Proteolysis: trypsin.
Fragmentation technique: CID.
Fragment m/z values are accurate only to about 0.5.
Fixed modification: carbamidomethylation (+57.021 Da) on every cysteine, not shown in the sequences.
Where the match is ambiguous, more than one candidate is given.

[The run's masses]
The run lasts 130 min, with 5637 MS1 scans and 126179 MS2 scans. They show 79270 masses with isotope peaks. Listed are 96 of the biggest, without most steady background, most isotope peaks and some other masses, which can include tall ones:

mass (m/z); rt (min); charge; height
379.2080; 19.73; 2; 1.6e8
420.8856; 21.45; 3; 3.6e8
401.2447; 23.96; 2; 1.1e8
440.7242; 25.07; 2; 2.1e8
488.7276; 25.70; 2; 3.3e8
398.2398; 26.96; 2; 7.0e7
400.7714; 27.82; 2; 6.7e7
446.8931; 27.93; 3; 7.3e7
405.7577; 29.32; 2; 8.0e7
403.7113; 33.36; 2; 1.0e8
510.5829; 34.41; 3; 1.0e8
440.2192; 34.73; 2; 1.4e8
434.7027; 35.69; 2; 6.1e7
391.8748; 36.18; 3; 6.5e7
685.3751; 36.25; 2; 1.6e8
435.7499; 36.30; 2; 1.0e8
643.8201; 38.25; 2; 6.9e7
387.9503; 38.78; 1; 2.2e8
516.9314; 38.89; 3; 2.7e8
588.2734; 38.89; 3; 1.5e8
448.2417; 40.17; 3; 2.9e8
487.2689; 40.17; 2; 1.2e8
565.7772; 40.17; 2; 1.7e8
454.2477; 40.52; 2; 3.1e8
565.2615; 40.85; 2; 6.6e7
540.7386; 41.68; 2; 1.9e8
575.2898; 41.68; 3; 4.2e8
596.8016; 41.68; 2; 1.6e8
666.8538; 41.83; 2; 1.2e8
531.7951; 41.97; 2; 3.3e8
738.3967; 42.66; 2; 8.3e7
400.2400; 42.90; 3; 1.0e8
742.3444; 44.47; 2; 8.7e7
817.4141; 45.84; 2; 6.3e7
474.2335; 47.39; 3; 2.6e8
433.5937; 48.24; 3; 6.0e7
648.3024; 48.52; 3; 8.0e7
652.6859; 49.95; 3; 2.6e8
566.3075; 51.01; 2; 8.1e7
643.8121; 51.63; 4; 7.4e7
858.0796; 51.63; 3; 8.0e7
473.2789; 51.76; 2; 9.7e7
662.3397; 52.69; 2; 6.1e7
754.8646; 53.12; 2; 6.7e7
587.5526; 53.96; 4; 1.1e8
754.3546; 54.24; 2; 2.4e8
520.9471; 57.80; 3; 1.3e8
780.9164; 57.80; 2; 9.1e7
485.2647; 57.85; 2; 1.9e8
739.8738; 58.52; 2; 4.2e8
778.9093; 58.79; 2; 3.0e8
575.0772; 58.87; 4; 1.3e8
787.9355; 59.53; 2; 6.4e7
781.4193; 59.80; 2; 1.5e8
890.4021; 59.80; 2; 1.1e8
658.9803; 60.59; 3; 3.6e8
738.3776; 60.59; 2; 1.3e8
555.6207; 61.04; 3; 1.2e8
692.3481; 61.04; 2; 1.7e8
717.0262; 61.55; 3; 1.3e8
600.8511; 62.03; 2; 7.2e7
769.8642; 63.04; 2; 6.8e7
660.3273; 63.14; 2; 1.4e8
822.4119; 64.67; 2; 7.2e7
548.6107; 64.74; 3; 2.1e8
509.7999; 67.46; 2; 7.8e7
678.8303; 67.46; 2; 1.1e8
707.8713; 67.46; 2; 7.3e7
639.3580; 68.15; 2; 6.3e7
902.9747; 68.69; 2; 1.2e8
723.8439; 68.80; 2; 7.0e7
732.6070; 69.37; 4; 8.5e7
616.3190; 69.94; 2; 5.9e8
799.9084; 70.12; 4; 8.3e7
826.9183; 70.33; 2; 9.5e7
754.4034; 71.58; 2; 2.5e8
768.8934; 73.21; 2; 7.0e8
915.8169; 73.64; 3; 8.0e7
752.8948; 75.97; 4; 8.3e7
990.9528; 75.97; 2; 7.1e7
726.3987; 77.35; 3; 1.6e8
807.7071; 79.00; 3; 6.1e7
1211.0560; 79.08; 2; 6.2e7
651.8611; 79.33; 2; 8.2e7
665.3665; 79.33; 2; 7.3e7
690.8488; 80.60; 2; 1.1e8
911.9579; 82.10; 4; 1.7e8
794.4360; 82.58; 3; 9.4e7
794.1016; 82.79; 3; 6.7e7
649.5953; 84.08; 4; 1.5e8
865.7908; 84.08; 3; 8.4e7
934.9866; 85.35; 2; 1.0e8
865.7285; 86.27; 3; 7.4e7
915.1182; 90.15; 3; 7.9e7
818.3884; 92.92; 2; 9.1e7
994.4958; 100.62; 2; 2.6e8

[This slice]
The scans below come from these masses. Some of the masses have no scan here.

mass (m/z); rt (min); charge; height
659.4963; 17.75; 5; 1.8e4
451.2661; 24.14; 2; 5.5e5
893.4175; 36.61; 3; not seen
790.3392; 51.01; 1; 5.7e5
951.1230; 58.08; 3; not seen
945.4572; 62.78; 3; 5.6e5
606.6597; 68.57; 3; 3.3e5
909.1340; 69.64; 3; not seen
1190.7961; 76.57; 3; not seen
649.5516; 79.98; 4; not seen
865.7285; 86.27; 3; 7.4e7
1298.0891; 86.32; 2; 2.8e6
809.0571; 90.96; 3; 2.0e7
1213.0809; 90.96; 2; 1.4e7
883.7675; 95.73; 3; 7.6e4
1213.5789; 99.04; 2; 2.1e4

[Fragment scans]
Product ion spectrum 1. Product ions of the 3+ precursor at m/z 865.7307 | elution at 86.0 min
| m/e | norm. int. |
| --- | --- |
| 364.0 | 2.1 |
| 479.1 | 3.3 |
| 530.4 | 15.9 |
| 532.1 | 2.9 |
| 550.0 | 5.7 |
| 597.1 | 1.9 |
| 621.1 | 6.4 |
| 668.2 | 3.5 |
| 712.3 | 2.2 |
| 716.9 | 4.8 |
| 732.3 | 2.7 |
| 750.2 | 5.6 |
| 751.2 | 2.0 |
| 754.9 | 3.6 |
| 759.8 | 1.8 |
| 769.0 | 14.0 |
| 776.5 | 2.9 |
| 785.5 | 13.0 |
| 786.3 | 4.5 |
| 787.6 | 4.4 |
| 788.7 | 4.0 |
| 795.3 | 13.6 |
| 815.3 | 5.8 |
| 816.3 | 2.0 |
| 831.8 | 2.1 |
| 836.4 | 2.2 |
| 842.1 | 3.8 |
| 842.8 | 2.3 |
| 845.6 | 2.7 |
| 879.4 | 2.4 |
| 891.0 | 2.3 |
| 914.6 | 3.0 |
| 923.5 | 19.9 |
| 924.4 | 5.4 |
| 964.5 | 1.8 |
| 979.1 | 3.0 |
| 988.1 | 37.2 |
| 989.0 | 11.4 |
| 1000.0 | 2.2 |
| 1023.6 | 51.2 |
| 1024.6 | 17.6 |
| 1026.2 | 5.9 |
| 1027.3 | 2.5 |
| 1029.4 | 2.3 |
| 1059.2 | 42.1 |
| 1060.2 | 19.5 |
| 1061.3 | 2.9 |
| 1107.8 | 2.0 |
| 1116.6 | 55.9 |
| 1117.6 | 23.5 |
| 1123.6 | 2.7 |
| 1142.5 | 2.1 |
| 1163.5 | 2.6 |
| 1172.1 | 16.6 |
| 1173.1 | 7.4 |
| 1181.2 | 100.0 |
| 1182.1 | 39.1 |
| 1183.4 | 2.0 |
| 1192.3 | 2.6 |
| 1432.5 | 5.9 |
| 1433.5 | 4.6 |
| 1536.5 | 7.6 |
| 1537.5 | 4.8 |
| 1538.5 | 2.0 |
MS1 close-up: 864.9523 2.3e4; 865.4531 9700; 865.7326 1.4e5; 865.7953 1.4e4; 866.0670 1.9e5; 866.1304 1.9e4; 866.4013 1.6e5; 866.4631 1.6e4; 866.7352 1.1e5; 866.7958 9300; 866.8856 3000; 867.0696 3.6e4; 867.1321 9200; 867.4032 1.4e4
Assignments: 1181.2 [y(20)^2], 1116.6 [y(19)^2], 1023.6 [y(17)^2], 1059.2 [y(9) or y(18)^2], 988.1 [y(16)^2], 923.5 [y(15)^2], 1172.1 [y(20)-H2O^2 or b(20)-H2O^2], 530.4 [y(9)^2], 769.0 [b(13)^2], 785.5 [y(13)^2], 1536.5 [b(13)], 621.1 [b(6)], 1432.5 [y(12)], 1026.2 [b(9)], 815.3 [y(7)], 550.0 [b(5)], 750.2 [b(7)], 716.9 [y(12)^2], 1537.5 [b(13) M+1], 1433.5 [y(12) M+1], 532.1 [b(5)-H2O], 1027.3 [b(9) M+1], 1000.0 [b(17)^2], 712.3 [b(12)^2], 364.0 [b(3)], 751.2 [b(7) M+1], 816.3 [y(7) M+1], 597.1 [y(5)]
Ranking:
1. AYEDAAEEFHPYIPFFATFDSK (0.99)

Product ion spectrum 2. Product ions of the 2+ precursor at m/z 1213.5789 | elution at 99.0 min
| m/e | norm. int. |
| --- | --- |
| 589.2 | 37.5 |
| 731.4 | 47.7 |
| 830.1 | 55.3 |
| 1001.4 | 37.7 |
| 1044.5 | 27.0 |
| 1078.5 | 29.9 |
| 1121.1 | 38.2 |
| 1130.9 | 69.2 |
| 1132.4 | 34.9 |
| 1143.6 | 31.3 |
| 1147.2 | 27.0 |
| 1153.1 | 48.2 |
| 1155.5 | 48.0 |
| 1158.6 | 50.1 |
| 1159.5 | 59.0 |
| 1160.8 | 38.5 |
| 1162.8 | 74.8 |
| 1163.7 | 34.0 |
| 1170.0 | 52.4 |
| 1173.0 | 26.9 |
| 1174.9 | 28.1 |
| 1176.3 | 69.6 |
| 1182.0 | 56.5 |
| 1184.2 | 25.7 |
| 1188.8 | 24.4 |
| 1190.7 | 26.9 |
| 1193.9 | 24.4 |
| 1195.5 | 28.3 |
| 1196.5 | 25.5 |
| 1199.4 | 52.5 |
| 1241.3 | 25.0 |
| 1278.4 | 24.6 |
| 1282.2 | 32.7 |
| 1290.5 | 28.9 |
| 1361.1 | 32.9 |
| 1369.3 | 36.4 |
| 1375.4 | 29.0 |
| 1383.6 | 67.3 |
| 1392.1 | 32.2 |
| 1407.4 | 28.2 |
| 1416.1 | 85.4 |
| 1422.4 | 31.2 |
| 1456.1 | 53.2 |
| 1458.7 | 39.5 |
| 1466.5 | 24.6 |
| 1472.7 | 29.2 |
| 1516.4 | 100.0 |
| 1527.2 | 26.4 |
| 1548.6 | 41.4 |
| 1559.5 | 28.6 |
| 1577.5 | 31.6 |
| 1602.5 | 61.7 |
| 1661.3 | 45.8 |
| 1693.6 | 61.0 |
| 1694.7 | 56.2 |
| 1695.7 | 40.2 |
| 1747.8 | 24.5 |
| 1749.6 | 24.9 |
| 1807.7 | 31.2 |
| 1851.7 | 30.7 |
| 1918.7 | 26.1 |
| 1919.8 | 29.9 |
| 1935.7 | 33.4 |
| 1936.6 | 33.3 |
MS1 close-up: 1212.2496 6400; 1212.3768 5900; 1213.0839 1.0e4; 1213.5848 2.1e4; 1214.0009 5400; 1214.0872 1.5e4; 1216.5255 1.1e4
Assignments: no ion series assigned
Ranking: no peptide assigned

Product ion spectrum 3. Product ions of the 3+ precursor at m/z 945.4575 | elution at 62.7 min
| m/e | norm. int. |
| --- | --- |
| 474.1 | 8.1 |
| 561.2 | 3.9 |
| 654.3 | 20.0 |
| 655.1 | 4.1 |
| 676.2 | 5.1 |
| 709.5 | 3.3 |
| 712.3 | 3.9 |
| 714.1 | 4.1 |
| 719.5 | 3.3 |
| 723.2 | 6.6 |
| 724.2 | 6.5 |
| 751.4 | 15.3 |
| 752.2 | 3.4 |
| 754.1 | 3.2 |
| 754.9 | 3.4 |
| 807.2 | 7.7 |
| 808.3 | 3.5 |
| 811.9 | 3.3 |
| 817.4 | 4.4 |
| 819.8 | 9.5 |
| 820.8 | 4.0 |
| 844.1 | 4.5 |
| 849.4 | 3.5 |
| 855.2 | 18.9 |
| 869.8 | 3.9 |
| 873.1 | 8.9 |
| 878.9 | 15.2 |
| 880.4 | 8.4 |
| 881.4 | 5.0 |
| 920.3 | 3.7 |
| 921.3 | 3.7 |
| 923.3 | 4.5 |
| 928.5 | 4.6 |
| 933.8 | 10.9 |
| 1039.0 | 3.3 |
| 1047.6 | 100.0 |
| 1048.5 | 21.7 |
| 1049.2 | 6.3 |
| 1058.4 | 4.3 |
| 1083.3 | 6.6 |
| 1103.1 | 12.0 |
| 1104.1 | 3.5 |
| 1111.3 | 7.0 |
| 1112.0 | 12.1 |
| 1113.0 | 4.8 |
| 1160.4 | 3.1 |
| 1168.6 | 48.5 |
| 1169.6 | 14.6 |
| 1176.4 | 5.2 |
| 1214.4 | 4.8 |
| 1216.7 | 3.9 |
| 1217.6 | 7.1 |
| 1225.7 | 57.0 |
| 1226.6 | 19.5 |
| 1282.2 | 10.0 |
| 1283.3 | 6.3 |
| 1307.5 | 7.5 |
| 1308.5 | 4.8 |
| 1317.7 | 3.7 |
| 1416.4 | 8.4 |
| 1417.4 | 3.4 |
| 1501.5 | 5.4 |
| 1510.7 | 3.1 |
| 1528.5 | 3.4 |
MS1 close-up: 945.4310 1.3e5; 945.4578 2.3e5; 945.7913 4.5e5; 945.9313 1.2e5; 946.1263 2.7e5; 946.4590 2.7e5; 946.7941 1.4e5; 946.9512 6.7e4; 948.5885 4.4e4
Assignments: 1047.6 [y(19)^2], 1225.7 [y(22)^2], 1168.6 [y(21)^2], 654.3 [y(12)^2], 855.2 [y(23)^3], 878.9 [y(24)^3], 1112.0 [y(20)^2], 933.8 [y(17)^2], 1282.2 [y(23)^2], 819.8 [y(15)^2], 873.1 [y(24)-H2O^3 or y(24)-NH3^3], 880.4 [y(8)], 881.4 [y(8) M+1], 712.3 [y(6)], 1317.7 [y(24)^2]
Ranking:
1. EAALNNQPMQVMAEPSNEPAPALFHK (0.99)

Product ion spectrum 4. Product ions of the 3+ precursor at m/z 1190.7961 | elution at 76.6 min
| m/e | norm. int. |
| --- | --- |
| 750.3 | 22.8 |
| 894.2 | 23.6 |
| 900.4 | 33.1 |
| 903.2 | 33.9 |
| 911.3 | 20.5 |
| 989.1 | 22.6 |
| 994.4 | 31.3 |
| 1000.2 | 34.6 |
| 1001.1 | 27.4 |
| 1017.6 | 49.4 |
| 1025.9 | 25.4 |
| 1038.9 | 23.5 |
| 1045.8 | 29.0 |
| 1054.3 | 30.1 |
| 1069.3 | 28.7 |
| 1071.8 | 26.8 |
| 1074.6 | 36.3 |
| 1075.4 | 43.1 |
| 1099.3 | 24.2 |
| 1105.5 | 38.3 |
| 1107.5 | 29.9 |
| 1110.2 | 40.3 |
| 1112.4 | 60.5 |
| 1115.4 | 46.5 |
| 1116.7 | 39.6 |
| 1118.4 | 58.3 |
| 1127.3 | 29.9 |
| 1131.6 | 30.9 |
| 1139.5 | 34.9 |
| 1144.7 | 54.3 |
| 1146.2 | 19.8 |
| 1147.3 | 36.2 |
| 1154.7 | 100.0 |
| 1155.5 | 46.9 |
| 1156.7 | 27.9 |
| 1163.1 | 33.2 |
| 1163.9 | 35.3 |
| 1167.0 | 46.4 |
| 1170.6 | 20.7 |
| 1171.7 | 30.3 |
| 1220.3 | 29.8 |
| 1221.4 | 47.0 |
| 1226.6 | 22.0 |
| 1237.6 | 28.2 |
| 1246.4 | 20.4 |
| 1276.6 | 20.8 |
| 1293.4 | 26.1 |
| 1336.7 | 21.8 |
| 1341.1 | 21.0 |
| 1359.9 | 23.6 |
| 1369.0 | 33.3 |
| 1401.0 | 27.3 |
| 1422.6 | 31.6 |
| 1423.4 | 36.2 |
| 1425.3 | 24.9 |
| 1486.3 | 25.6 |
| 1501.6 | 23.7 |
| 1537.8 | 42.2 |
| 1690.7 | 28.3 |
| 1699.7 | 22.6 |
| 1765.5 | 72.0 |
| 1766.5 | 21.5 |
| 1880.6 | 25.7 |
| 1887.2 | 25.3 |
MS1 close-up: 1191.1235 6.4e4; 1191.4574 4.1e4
Assignments: 1765.5 [b(14)], 1017.6 [y(18)^2], 1221.4 [y(21)^2], 1115.4 [y(10)], 1075.4 [y(19)^2], 1139.5 [y(20)^2], 1000.2 [y(9)], 903.2 [y(16)^2], 1163.1 [b(19)^2], 1422.6 [b(11)], 1690.7 [y(15)], 1001.1 [y(9) M+1], 1401.0 [y(24)^2], 1293.4 [b(10)], 1880.6 [b(15)], 894.2 [y(16)-H2O^2], 750.3 [y(7)], 1766.5 [b(14) M+1], 1246.4 [y(11)]
Ranking:
1. LYSEDYDEDYEDDLDSGNWMDSYDSTSNAR (0.90)

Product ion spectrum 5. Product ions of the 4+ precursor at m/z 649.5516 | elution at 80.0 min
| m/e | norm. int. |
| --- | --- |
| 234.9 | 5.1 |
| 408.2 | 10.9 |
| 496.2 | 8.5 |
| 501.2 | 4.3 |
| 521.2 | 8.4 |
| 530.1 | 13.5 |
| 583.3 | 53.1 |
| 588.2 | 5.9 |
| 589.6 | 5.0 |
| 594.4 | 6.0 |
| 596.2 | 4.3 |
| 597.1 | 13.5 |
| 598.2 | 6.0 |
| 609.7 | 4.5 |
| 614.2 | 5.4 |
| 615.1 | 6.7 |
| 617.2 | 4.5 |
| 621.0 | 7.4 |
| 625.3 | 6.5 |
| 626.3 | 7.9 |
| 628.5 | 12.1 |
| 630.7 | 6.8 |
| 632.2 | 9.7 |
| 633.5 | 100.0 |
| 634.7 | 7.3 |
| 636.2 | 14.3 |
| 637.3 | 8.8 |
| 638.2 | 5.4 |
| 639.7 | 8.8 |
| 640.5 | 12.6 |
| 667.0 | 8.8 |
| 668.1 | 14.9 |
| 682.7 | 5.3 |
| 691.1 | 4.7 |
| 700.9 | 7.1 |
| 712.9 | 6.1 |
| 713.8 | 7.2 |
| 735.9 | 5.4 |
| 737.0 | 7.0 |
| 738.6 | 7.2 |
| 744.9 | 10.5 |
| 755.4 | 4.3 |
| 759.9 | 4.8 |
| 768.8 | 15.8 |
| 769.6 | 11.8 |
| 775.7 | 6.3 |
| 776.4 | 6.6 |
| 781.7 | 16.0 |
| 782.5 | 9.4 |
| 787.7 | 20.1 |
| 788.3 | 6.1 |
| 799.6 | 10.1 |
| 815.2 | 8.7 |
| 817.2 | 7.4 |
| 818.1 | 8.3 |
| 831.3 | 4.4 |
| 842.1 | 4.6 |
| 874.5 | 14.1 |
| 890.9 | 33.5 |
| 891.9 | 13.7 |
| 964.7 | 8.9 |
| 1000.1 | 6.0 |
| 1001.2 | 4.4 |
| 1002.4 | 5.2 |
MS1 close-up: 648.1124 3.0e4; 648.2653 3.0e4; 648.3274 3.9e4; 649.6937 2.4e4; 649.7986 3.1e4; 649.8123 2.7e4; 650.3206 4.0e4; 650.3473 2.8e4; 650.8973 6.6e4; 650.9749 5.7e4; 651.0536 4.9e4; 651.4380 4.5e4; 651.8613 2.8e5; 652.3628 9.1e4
The same neutral mass as scan 1, at another charge, but 6 min earlier. Shared peaks include that scan's b(6), b(13)^2, y(5), y(7) and y(9)^2.
Assignments: 890.9 [b(15)^2], 787.7 [y(20)^3], 768.8 [b(13)^2], 668.1 [y(6) or y(11)^2], 597.1 [y(5)], 530.1 [y(9)^2], 408.2 [y(7)^2], 744.9 [y(19)^3], 964.7 [b(16)^2], 815.2 [y(7)], 496.2 [y(4)], 817.2 [b(14)^2], 621.0 [b(6)], 630.7 [b(11)^2], 598.2 [y(5) M+1], 234.9 [b(2)]
Ranking:
1. AYEDAAEEFHPYIPFFATFDSK (0.99)

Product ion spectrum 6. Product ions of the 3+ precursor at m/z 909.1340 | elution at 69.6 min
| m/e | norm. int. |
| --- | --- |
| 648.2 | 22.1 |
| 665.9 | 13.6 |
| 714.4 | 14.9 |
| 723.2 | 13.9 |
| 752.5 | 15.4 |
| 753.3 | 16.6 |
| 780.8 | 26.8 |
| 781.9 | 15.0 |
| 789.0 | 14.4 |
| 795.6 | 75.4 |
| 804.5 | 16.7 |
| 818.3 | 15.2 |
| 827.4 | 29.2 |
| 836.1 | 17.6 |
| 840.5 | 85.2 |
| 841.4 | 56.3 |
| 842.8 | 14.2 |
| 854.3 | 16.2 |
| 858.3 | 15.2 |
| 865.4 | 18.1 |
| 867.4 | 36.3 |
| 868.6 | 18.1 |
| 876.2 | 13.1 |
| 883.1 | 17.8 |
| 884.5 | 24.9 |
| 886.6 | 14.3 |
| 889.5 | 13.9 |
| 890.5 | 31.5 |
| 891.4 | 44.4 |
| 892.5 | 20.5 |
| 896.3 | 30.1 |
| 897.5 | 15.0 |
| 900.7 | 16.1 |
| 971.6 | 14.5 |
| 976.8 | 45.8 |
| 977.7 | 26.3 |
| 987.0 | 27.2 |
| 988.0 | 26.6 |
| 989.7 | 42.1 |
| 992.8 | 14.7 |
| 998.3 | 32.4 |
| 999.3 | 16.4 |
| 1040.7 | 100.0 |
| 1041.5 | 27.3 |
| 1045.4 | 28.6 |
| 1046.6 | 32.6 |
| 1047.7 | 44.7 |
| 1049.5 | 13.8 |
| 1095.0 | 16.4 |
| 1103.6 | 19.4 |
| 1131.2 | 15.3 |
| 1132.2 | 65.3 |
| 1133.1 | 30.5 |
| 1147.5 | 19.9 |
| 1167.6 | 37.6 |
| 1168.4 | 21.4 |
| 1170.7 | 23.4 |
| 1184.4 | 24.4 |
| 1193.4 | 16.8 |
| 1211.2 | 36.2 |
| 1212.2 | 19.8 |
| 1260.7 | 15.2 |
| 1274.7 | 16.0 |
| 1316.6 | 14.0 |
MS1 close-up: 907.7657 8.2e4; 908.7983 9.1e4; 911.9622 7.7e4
Assignments: 840.5 [y(17)^2 or y(8)], 1132.2 [y(23)^2], 989.7 [y(20)^2], 1167.6 [y(24)^2], 1211.2 [y(25)^2], 998.3 [y(10)], 1045.4 [b(11)], 1184.4 [y(12)], 1103.6 [y(22)^2], 999.3 [y(10) M+1], 1260.7 [y(26)^2], 714.4 [b(15)^2]
Ranking:
1. FGVSAGLDGQIPEVGLSVSAPESSVGHK isolated at M+1 (0.85)
2. something unlisted (0.15)

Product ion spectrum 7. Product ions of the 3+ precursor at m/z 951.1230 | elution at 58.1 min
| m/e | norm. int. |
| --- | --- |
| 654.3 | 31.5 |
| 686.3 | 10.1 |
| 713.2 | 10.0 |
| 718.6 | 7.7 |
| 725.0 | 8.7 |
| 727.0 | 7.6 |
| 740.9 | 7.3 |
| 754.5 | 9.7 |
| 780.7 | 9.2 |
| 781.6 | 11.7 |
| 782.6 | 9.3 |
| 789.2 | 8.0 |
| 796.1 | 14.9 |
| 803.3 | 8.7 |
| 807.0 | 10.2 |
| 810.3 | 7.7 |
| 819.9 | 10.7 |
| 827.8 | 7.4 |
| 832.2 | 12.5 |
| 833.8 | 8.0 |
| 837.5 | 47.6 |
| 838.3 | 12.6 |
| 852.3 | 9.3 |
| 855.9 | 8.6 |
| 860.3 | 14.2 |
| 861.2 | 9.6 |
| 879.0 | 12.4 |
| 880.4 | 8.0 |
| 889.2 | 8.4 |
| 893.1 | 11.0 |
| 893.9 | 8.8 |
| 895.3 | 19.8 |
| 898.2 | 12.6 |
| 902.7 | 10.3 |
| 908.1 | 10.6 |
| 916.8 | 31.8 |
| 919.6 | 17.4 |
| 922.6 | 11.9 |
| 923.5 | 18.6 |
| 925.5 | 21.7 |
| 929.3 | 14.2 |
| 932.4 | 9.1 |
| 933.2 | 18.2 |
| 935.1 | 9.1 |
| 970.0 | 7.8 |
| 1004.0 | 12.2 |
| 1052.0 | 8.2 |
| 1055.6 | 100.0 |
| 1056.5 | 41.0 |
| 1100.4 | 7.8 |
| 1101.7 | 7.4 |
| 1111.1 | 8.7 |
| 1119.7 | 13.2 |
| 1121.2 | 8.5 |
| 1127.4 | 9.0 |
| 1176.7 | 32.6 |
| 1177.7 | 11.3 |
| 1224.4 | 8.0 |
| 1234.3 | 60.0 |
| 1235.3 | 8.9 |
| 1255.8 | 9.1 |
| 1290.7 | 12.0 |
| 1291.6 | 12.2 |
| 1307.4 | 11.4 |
Assignments: 1055.6 [y(19)^2], 1176.7 [y(21)^2], 654.3 [y(12)^2], 1119.7 [y(20)^2], 819.9 [y(15)^2], 754.5 [y(14)^2], 880.4 [y(8)], 810.3 [a(8)]
Ranking:
1. EAALNNQPM[+15.9949]QVMAEPSNEPAPALFHK isolated at M+1 (0.75)
2. EAALN[+0.9840]NQPM[+15.9949]QVMAEPSNEPAPALFHK (0.10)
3. something unlisted (0.15)

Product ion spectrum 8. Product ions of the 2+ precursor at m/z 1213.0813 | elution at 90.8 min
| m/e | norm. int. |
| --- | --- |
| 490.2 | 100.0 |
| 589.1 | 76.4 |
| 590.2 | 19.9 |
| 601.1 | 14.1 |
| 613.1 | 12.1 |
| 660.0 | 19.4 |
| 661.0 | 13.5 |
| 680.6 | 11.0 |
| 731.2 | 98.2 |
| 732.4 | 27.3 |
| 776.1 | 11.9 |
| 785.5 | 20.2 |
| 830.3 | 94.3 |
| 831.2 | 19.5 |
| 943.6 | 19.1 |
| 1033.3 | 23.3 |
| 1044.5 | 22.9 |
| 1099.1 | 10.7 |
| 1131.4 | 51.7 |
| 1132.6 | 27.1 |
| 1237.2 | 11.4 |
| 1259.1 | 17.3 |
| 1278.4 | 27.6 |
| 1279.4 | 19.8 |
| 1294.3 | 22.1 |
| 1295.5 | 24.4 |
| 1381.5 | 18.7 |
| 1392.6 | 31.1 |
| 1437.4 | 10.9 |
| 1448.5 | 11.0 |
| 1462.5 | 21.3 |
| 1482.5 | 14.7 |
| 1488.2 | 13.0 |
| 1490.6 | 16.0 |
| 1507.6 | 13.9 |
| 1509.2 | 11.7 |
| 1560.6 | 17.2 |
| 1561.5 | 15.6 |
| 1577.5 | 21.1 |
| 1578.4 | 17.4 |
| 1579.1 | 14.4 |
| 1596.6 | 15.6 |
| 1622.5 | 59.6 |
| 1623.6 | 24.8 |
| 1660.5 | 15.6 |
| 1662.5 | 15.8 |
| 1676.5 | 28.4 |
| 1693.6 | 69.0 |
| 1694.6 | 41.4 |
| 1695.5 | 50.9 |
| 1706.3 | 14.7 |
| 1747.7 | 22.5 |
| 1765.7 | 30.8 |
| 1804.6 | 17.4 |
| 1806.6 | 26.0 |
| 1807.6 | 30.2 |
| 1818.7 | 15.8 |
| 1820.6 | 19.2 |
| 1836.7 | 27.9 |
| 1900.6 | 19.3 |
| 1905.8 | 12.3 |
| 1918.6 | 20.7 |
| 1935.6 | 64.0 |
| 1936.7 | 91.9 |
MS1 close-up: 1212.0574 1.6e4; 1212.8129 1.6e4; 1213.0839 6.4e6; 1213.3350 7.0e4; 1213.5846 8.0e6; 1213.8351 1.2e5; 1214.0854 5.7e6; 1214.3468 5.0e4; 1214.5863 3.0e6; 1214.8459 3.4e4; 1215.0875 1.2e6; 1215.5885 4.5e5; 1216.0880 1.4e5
Assignments: 490.2 [y(4)], 731.2 [y(7)], 830.3 [y(8)], 1936.7 [b(19) M+1], 589.1 [y(5)], 1693.6 [y(16)], 1935.6 [b(19)], 1622.5 [y(15)], 1131.4 [y(11)], 1392.6 [y(13)], 1765.7 [b(17)], 1807.6 [y(17) M+1], 1836.7 [b(18)], 1278.4 [y(12)], 1132.6 [y(11) M+1], 1806.6 [y(17)], 1623.6 [y(15) M+1], 1033.3 [b(10)], 1044.5 [y(10)], 1747.7 [b(17)-H2O], 1294.3 [b(12)], 1577.5 [b(15)-H2O], 590.2 [y(5) M+1], 1279.4 [y(12) M+1], 831.2 [y(8) M+1], 660.0 [y(6)], 943.6 [y(9)], 1381.5 [b(13)], 1578.4 [b(15)-H2O M+1], 1490.6 [y(14)-NH3], 1818.7 [b(18)-H2O], 1482.5 [b(14)], 601.1 [b(6)-H2O], 1507.6 [y(14)], 1905.8 [y(18)]
Ranking:
1. TASEMVLADDNFSTIVAAVEEGR (0.99)

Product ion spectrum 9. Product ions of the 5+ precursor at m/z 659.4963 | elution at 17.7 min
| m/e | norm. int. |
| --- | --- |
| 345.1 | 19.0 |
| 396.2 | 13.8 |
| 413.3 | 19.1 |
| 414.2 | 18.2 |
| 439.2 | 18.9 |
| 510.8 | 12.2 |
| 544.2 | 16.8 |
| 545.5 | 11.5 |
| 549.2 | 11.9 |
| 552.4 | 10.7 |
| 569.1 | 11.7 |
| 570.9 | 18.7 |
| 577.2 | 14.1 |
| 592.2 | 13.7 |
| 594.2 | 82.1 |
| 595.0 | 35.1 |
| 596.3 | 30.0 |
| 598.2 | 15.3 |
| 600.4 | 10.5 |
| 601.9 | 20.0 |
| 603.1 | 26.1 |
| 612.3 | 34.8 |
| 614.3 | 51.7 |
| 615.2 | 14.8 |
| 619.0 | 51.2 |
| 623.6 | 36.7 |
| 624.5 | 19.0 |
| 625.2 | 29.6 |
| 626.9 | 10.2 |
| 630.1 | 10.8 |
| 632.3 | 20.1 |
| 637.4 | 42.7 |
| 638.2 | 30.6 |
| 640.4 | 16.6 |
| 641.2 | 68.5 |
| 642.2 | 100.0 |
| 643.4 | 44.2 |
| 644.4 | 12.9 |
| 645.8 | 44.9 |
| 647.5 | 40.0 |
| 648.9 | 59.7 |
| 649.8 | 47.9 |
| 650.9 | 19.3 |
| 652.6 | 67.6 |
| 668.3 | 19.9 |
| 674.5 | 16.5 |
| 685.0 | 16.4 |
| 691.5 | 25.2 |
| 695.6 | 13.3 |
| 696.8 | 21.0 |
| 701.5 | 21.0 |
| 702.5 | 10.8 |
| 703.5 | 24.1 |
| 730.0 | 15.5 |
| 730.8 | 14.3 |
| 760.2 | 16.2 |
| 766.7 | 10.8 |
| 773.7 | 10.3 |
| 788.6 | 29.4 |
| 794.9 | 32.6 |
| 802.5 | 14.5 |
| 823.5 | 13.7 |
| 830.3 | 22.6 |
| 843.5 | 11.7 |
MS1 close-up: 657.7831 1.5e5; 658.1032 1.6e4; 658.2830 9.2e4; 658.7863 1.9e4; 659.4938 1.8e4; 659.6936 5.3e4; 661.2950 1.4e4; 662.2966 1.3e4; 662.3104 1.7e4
Assignments: 594.2 [y(6)], 641.2 [b(7)], 612.3 [b(20)^3]
Ranking:
1. GQHSSGSGQSPGHGQRGSGSGQSPSSGQHGTGFGR isolated at M+1 (0.35)
2. GQHSSGSGQSPGHGQRGSGSGQSPSSGQ[+0.9840]HGTGFGR (0.15)
3. something unlisted (0.50)

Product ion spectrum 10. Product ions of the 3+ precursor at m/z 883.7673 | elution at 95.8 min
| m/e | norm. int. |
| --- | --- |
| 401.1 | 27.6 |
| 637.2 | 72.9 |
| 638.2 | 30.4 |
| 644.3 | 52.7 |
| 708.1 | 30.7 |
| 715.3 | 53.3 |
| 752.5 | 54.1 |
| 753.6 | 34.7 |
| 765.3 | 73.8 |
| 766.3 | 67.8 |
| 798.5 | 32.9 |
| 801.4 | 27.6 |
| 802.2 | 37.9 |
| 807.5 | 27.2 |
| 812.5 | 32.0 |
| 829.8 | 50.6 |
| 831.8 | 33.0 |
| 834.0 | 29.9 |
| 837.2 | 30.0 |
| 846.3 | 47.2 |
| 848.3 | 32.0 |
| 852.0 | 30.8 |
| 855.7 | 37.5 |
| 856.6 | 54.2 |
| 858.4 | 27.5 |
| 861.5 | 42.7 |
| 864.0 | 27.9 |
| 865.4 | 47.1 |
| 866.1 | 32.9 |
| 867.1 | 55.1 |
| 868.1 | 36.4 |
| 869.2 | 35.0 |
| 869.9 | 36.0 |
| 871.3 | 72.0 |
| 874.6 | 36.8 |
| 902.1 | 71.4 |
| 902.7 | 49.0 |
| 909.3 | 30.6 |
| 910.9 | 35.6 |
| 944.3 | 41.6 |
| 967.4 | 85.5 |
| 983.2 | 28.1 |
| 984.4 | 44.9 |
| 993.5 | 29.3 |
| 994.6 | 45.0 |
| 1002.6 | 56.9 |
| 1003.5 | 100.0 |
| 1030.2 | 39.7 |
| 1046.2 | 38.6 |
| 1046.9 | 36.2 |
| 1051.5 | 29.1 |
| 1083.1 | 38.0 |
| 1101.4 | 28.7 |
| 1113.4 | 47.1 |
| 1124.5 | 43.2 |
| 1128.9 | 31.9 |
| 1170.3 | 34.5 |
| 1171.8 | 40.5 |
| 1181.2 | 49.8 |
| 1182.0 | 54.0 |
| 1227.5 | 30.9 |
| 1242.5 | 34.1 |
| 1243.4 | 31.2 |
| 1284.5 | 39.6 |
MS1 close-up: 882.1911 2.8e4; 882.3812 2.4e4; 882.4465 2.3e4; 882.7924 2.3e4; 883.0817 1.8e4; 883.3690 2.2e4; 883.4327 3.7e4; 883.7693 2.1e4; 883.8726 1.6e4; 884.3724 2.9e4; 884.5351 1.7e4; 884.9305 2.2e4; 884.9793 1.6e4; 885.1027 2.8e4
Assignments: 967.4 [b(19)^2], 902.1 [b(18)^2], 752.5 [b(15)^2], 715.3 [y(7)], 644.3 [y(6)], 1181.2 [b(24)^2], 846.3 [y(8)], 1124.5 [b(23)^2], 861.5 [y(16)^2], 1083.1 [y(21)^2], 802.2 [b(16)^2], 910.9 [y(17)^2], 1242.5 [b(13)], 1243.4 [b(13) M+1], 1051.5 [b(21)-H2O^2], 401.1 [y(3)]
Ranking:
1. LALADAGDTVEDANFVEAMADAGILR isolated at M+1 (0.90)

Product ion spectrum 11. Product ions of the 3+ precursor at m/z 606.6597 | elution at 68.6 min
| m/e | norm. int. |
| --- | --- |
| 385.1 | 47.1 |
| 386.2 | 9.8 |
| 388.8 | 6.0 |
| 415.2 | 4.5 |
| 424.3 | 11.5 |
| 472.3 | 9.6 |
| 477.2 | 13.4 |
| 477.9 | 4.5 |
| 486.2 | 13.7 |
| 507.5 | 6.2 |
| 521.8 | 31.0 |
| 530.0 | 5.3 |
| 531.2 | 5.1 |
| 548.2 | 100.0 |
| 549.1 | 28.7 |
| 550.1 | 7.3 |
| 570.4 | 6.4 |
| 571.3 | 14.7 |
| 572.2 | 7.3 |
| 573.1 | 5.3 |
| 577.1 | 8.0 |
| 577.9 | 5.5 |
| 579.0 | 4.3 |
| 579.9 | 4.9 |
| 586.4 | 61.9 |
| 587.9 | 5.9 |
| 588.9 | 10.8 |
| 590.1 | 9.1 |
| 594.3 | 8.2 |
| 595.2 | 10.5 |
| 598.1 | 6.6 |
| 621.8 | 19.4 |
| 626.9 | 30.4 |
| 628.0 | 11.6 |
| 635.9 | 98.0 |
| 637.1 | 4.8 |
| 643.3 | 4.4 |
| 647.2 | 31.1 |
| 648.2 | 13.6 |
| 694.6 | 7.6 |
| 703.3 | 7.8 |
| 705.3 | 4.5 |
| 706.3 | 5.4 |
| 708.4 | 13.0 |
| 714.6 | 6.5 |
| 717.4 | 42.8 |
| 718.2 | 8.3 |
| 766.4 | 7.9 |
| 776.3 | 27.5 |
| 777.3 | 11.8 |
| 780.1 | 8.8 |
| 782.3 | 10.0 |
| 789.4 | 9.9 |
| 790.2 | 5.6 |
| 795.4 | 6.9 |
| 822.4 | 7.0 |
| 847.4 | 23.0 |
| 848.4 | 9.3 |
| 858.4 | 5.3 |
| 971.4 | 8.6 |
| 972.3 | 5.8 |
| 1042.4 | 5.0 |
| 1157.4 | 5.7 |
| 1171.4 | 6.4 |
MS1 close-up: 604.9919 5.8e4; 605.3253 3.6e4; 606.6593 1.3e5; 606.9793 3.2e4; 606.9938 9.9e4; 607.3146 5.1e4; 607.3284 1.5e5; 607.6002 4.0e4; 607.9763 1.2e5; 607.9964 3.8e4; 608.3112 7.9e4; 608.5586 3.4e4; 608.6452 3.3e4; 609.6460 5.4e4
Assignments: 548.2 [y(4)], 635.9 [b(12)^2], 586.4 [b(11)^2], 385.1 [y(3)], 717.4 [b(13)^2], 647.2 [y(5)], 521.8 [b(10)^2], 626.9 [b(12)-H2O^2], 549.1 [y(4) M+1], 776.3 [y(6)], 847.4 [y(7)], 486.2 [b(9)^2], 648.2 [y(5) M+1], 477.2 [b(9)-H2O^2], 708.4 [b(13)-H2O^2], 777.3 [y(6) M+1], 424.3 [y(7)^2], 848.4 [y(7) M+1], 971.4 [b(9)], 822.4 [b(15)^2], 1171.4 [b(11)], 388.8 [y(6)^2], 972.3 [b(9) M+1], 858.4 [b(8)], 1042.4 [b(10)]
Ranking:
1. DKGIDVETIAEVYPIR (0.99)

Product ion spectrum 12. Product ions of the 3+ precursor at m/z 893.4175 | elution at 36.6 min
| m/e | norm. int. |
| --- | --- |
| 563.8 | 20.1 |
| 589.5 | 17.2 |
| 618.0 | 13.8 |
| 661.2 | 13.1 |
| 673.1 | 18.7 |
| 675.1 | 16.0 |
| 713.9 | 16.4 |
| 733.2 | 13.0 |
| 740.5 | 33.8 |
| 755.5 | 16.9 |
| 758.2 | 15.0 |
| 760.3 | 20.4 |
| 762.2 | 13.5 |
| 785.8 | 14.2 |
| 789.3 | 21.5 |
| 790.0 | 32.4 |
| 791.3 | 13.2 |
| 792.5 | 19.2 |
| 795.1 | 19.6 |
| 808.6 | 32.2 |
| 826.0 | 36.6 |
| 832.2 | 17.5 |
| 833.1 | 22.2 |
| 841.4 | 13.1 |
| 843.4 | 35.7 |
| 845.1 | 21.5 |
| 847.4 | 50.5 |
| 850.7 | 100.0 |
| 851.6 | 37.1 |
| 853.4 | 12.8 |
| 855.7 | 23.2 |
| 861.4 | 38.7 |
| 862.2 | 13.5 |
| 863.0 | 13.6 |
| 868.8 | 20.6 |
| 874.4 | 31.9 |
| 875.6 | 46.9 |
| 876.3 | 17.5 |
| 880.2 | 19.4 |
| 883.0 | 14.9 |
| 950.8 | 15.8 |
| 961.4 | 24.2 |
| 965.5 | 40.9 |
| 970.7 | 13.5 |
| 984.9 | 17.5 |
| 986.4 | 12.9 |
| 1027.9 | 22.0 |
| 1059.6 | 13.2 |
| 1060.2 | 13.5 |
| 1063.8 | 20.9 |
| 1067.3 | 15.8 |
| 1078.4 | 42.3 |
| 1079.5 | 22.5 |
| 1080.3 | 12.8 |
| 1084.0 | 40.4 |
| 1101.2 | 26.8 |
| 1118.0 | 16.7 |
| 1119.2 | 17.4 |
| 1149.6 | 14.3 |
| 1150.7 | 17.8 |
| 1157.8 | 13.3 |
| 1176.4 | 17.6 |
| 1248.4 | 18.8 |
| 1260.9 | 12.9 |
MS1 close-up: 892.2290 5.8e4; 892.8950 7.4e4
Assignments: 847.4 [y(9)], 1078.4 [y(12)], 740.5 [y(16)^2], 1079.5 [y(12) M+1], 760.3 [y(8)], 673.1 [y(7)], 1149.6 [y(13)]
Ranking:
1. LKDSGTYTCTASNEAGSSSSSAAVAVR isolated at M+1 (0.60)
2. something unlisted (0.40)

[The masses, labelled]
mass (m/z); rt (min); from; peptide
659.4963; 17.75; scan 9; GQHSSGSGQSPGHGQRGSGSGQSPSSGQHGTGFGR isolated at M+1 (only a guess)
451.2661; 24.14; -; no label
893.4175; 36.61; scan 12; LKDSGTYTCTASNEAGSSSSSAAVAVR isolated at M+1 (uncertain)
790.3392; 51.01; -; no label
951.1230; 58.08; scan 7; EAALNNQPM[+15.9949]QVMAEPSNEPAPALFHK isolated at M+1 (modification uncertain)
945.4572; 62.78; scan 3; EAALNNQPMQVMAEPSNEPAPALFHK
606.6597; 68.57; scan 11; DKGIDVETIAEVYPIR
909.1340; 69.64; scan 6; FGVSAGLDGQIPEVGLSVSAPESSVGHK isolated at M+1
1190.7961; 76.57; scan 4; LYSEDYDEDYEDDLDSGNWMDSYDSTSNAR
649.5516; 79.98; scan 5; AYEDAAEEFHPYIPFFATFDSK
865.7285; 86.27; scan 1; AYEDAAEEFHPYIPFFATFDSK
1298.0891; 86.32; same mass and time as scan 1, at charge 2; AYEDAAEEFHPYIPFFATFDSK
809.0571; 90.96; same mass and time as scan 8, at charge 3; TASEMVLADDNFSTIVAAVEEGR
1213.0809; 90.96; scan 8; TASEMVLADDNFSTIVAAVEEGR
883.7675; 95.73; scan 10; LALADAGDTVEDANFVEAMADAGILR isolated at M+1
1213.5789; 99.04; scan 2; no label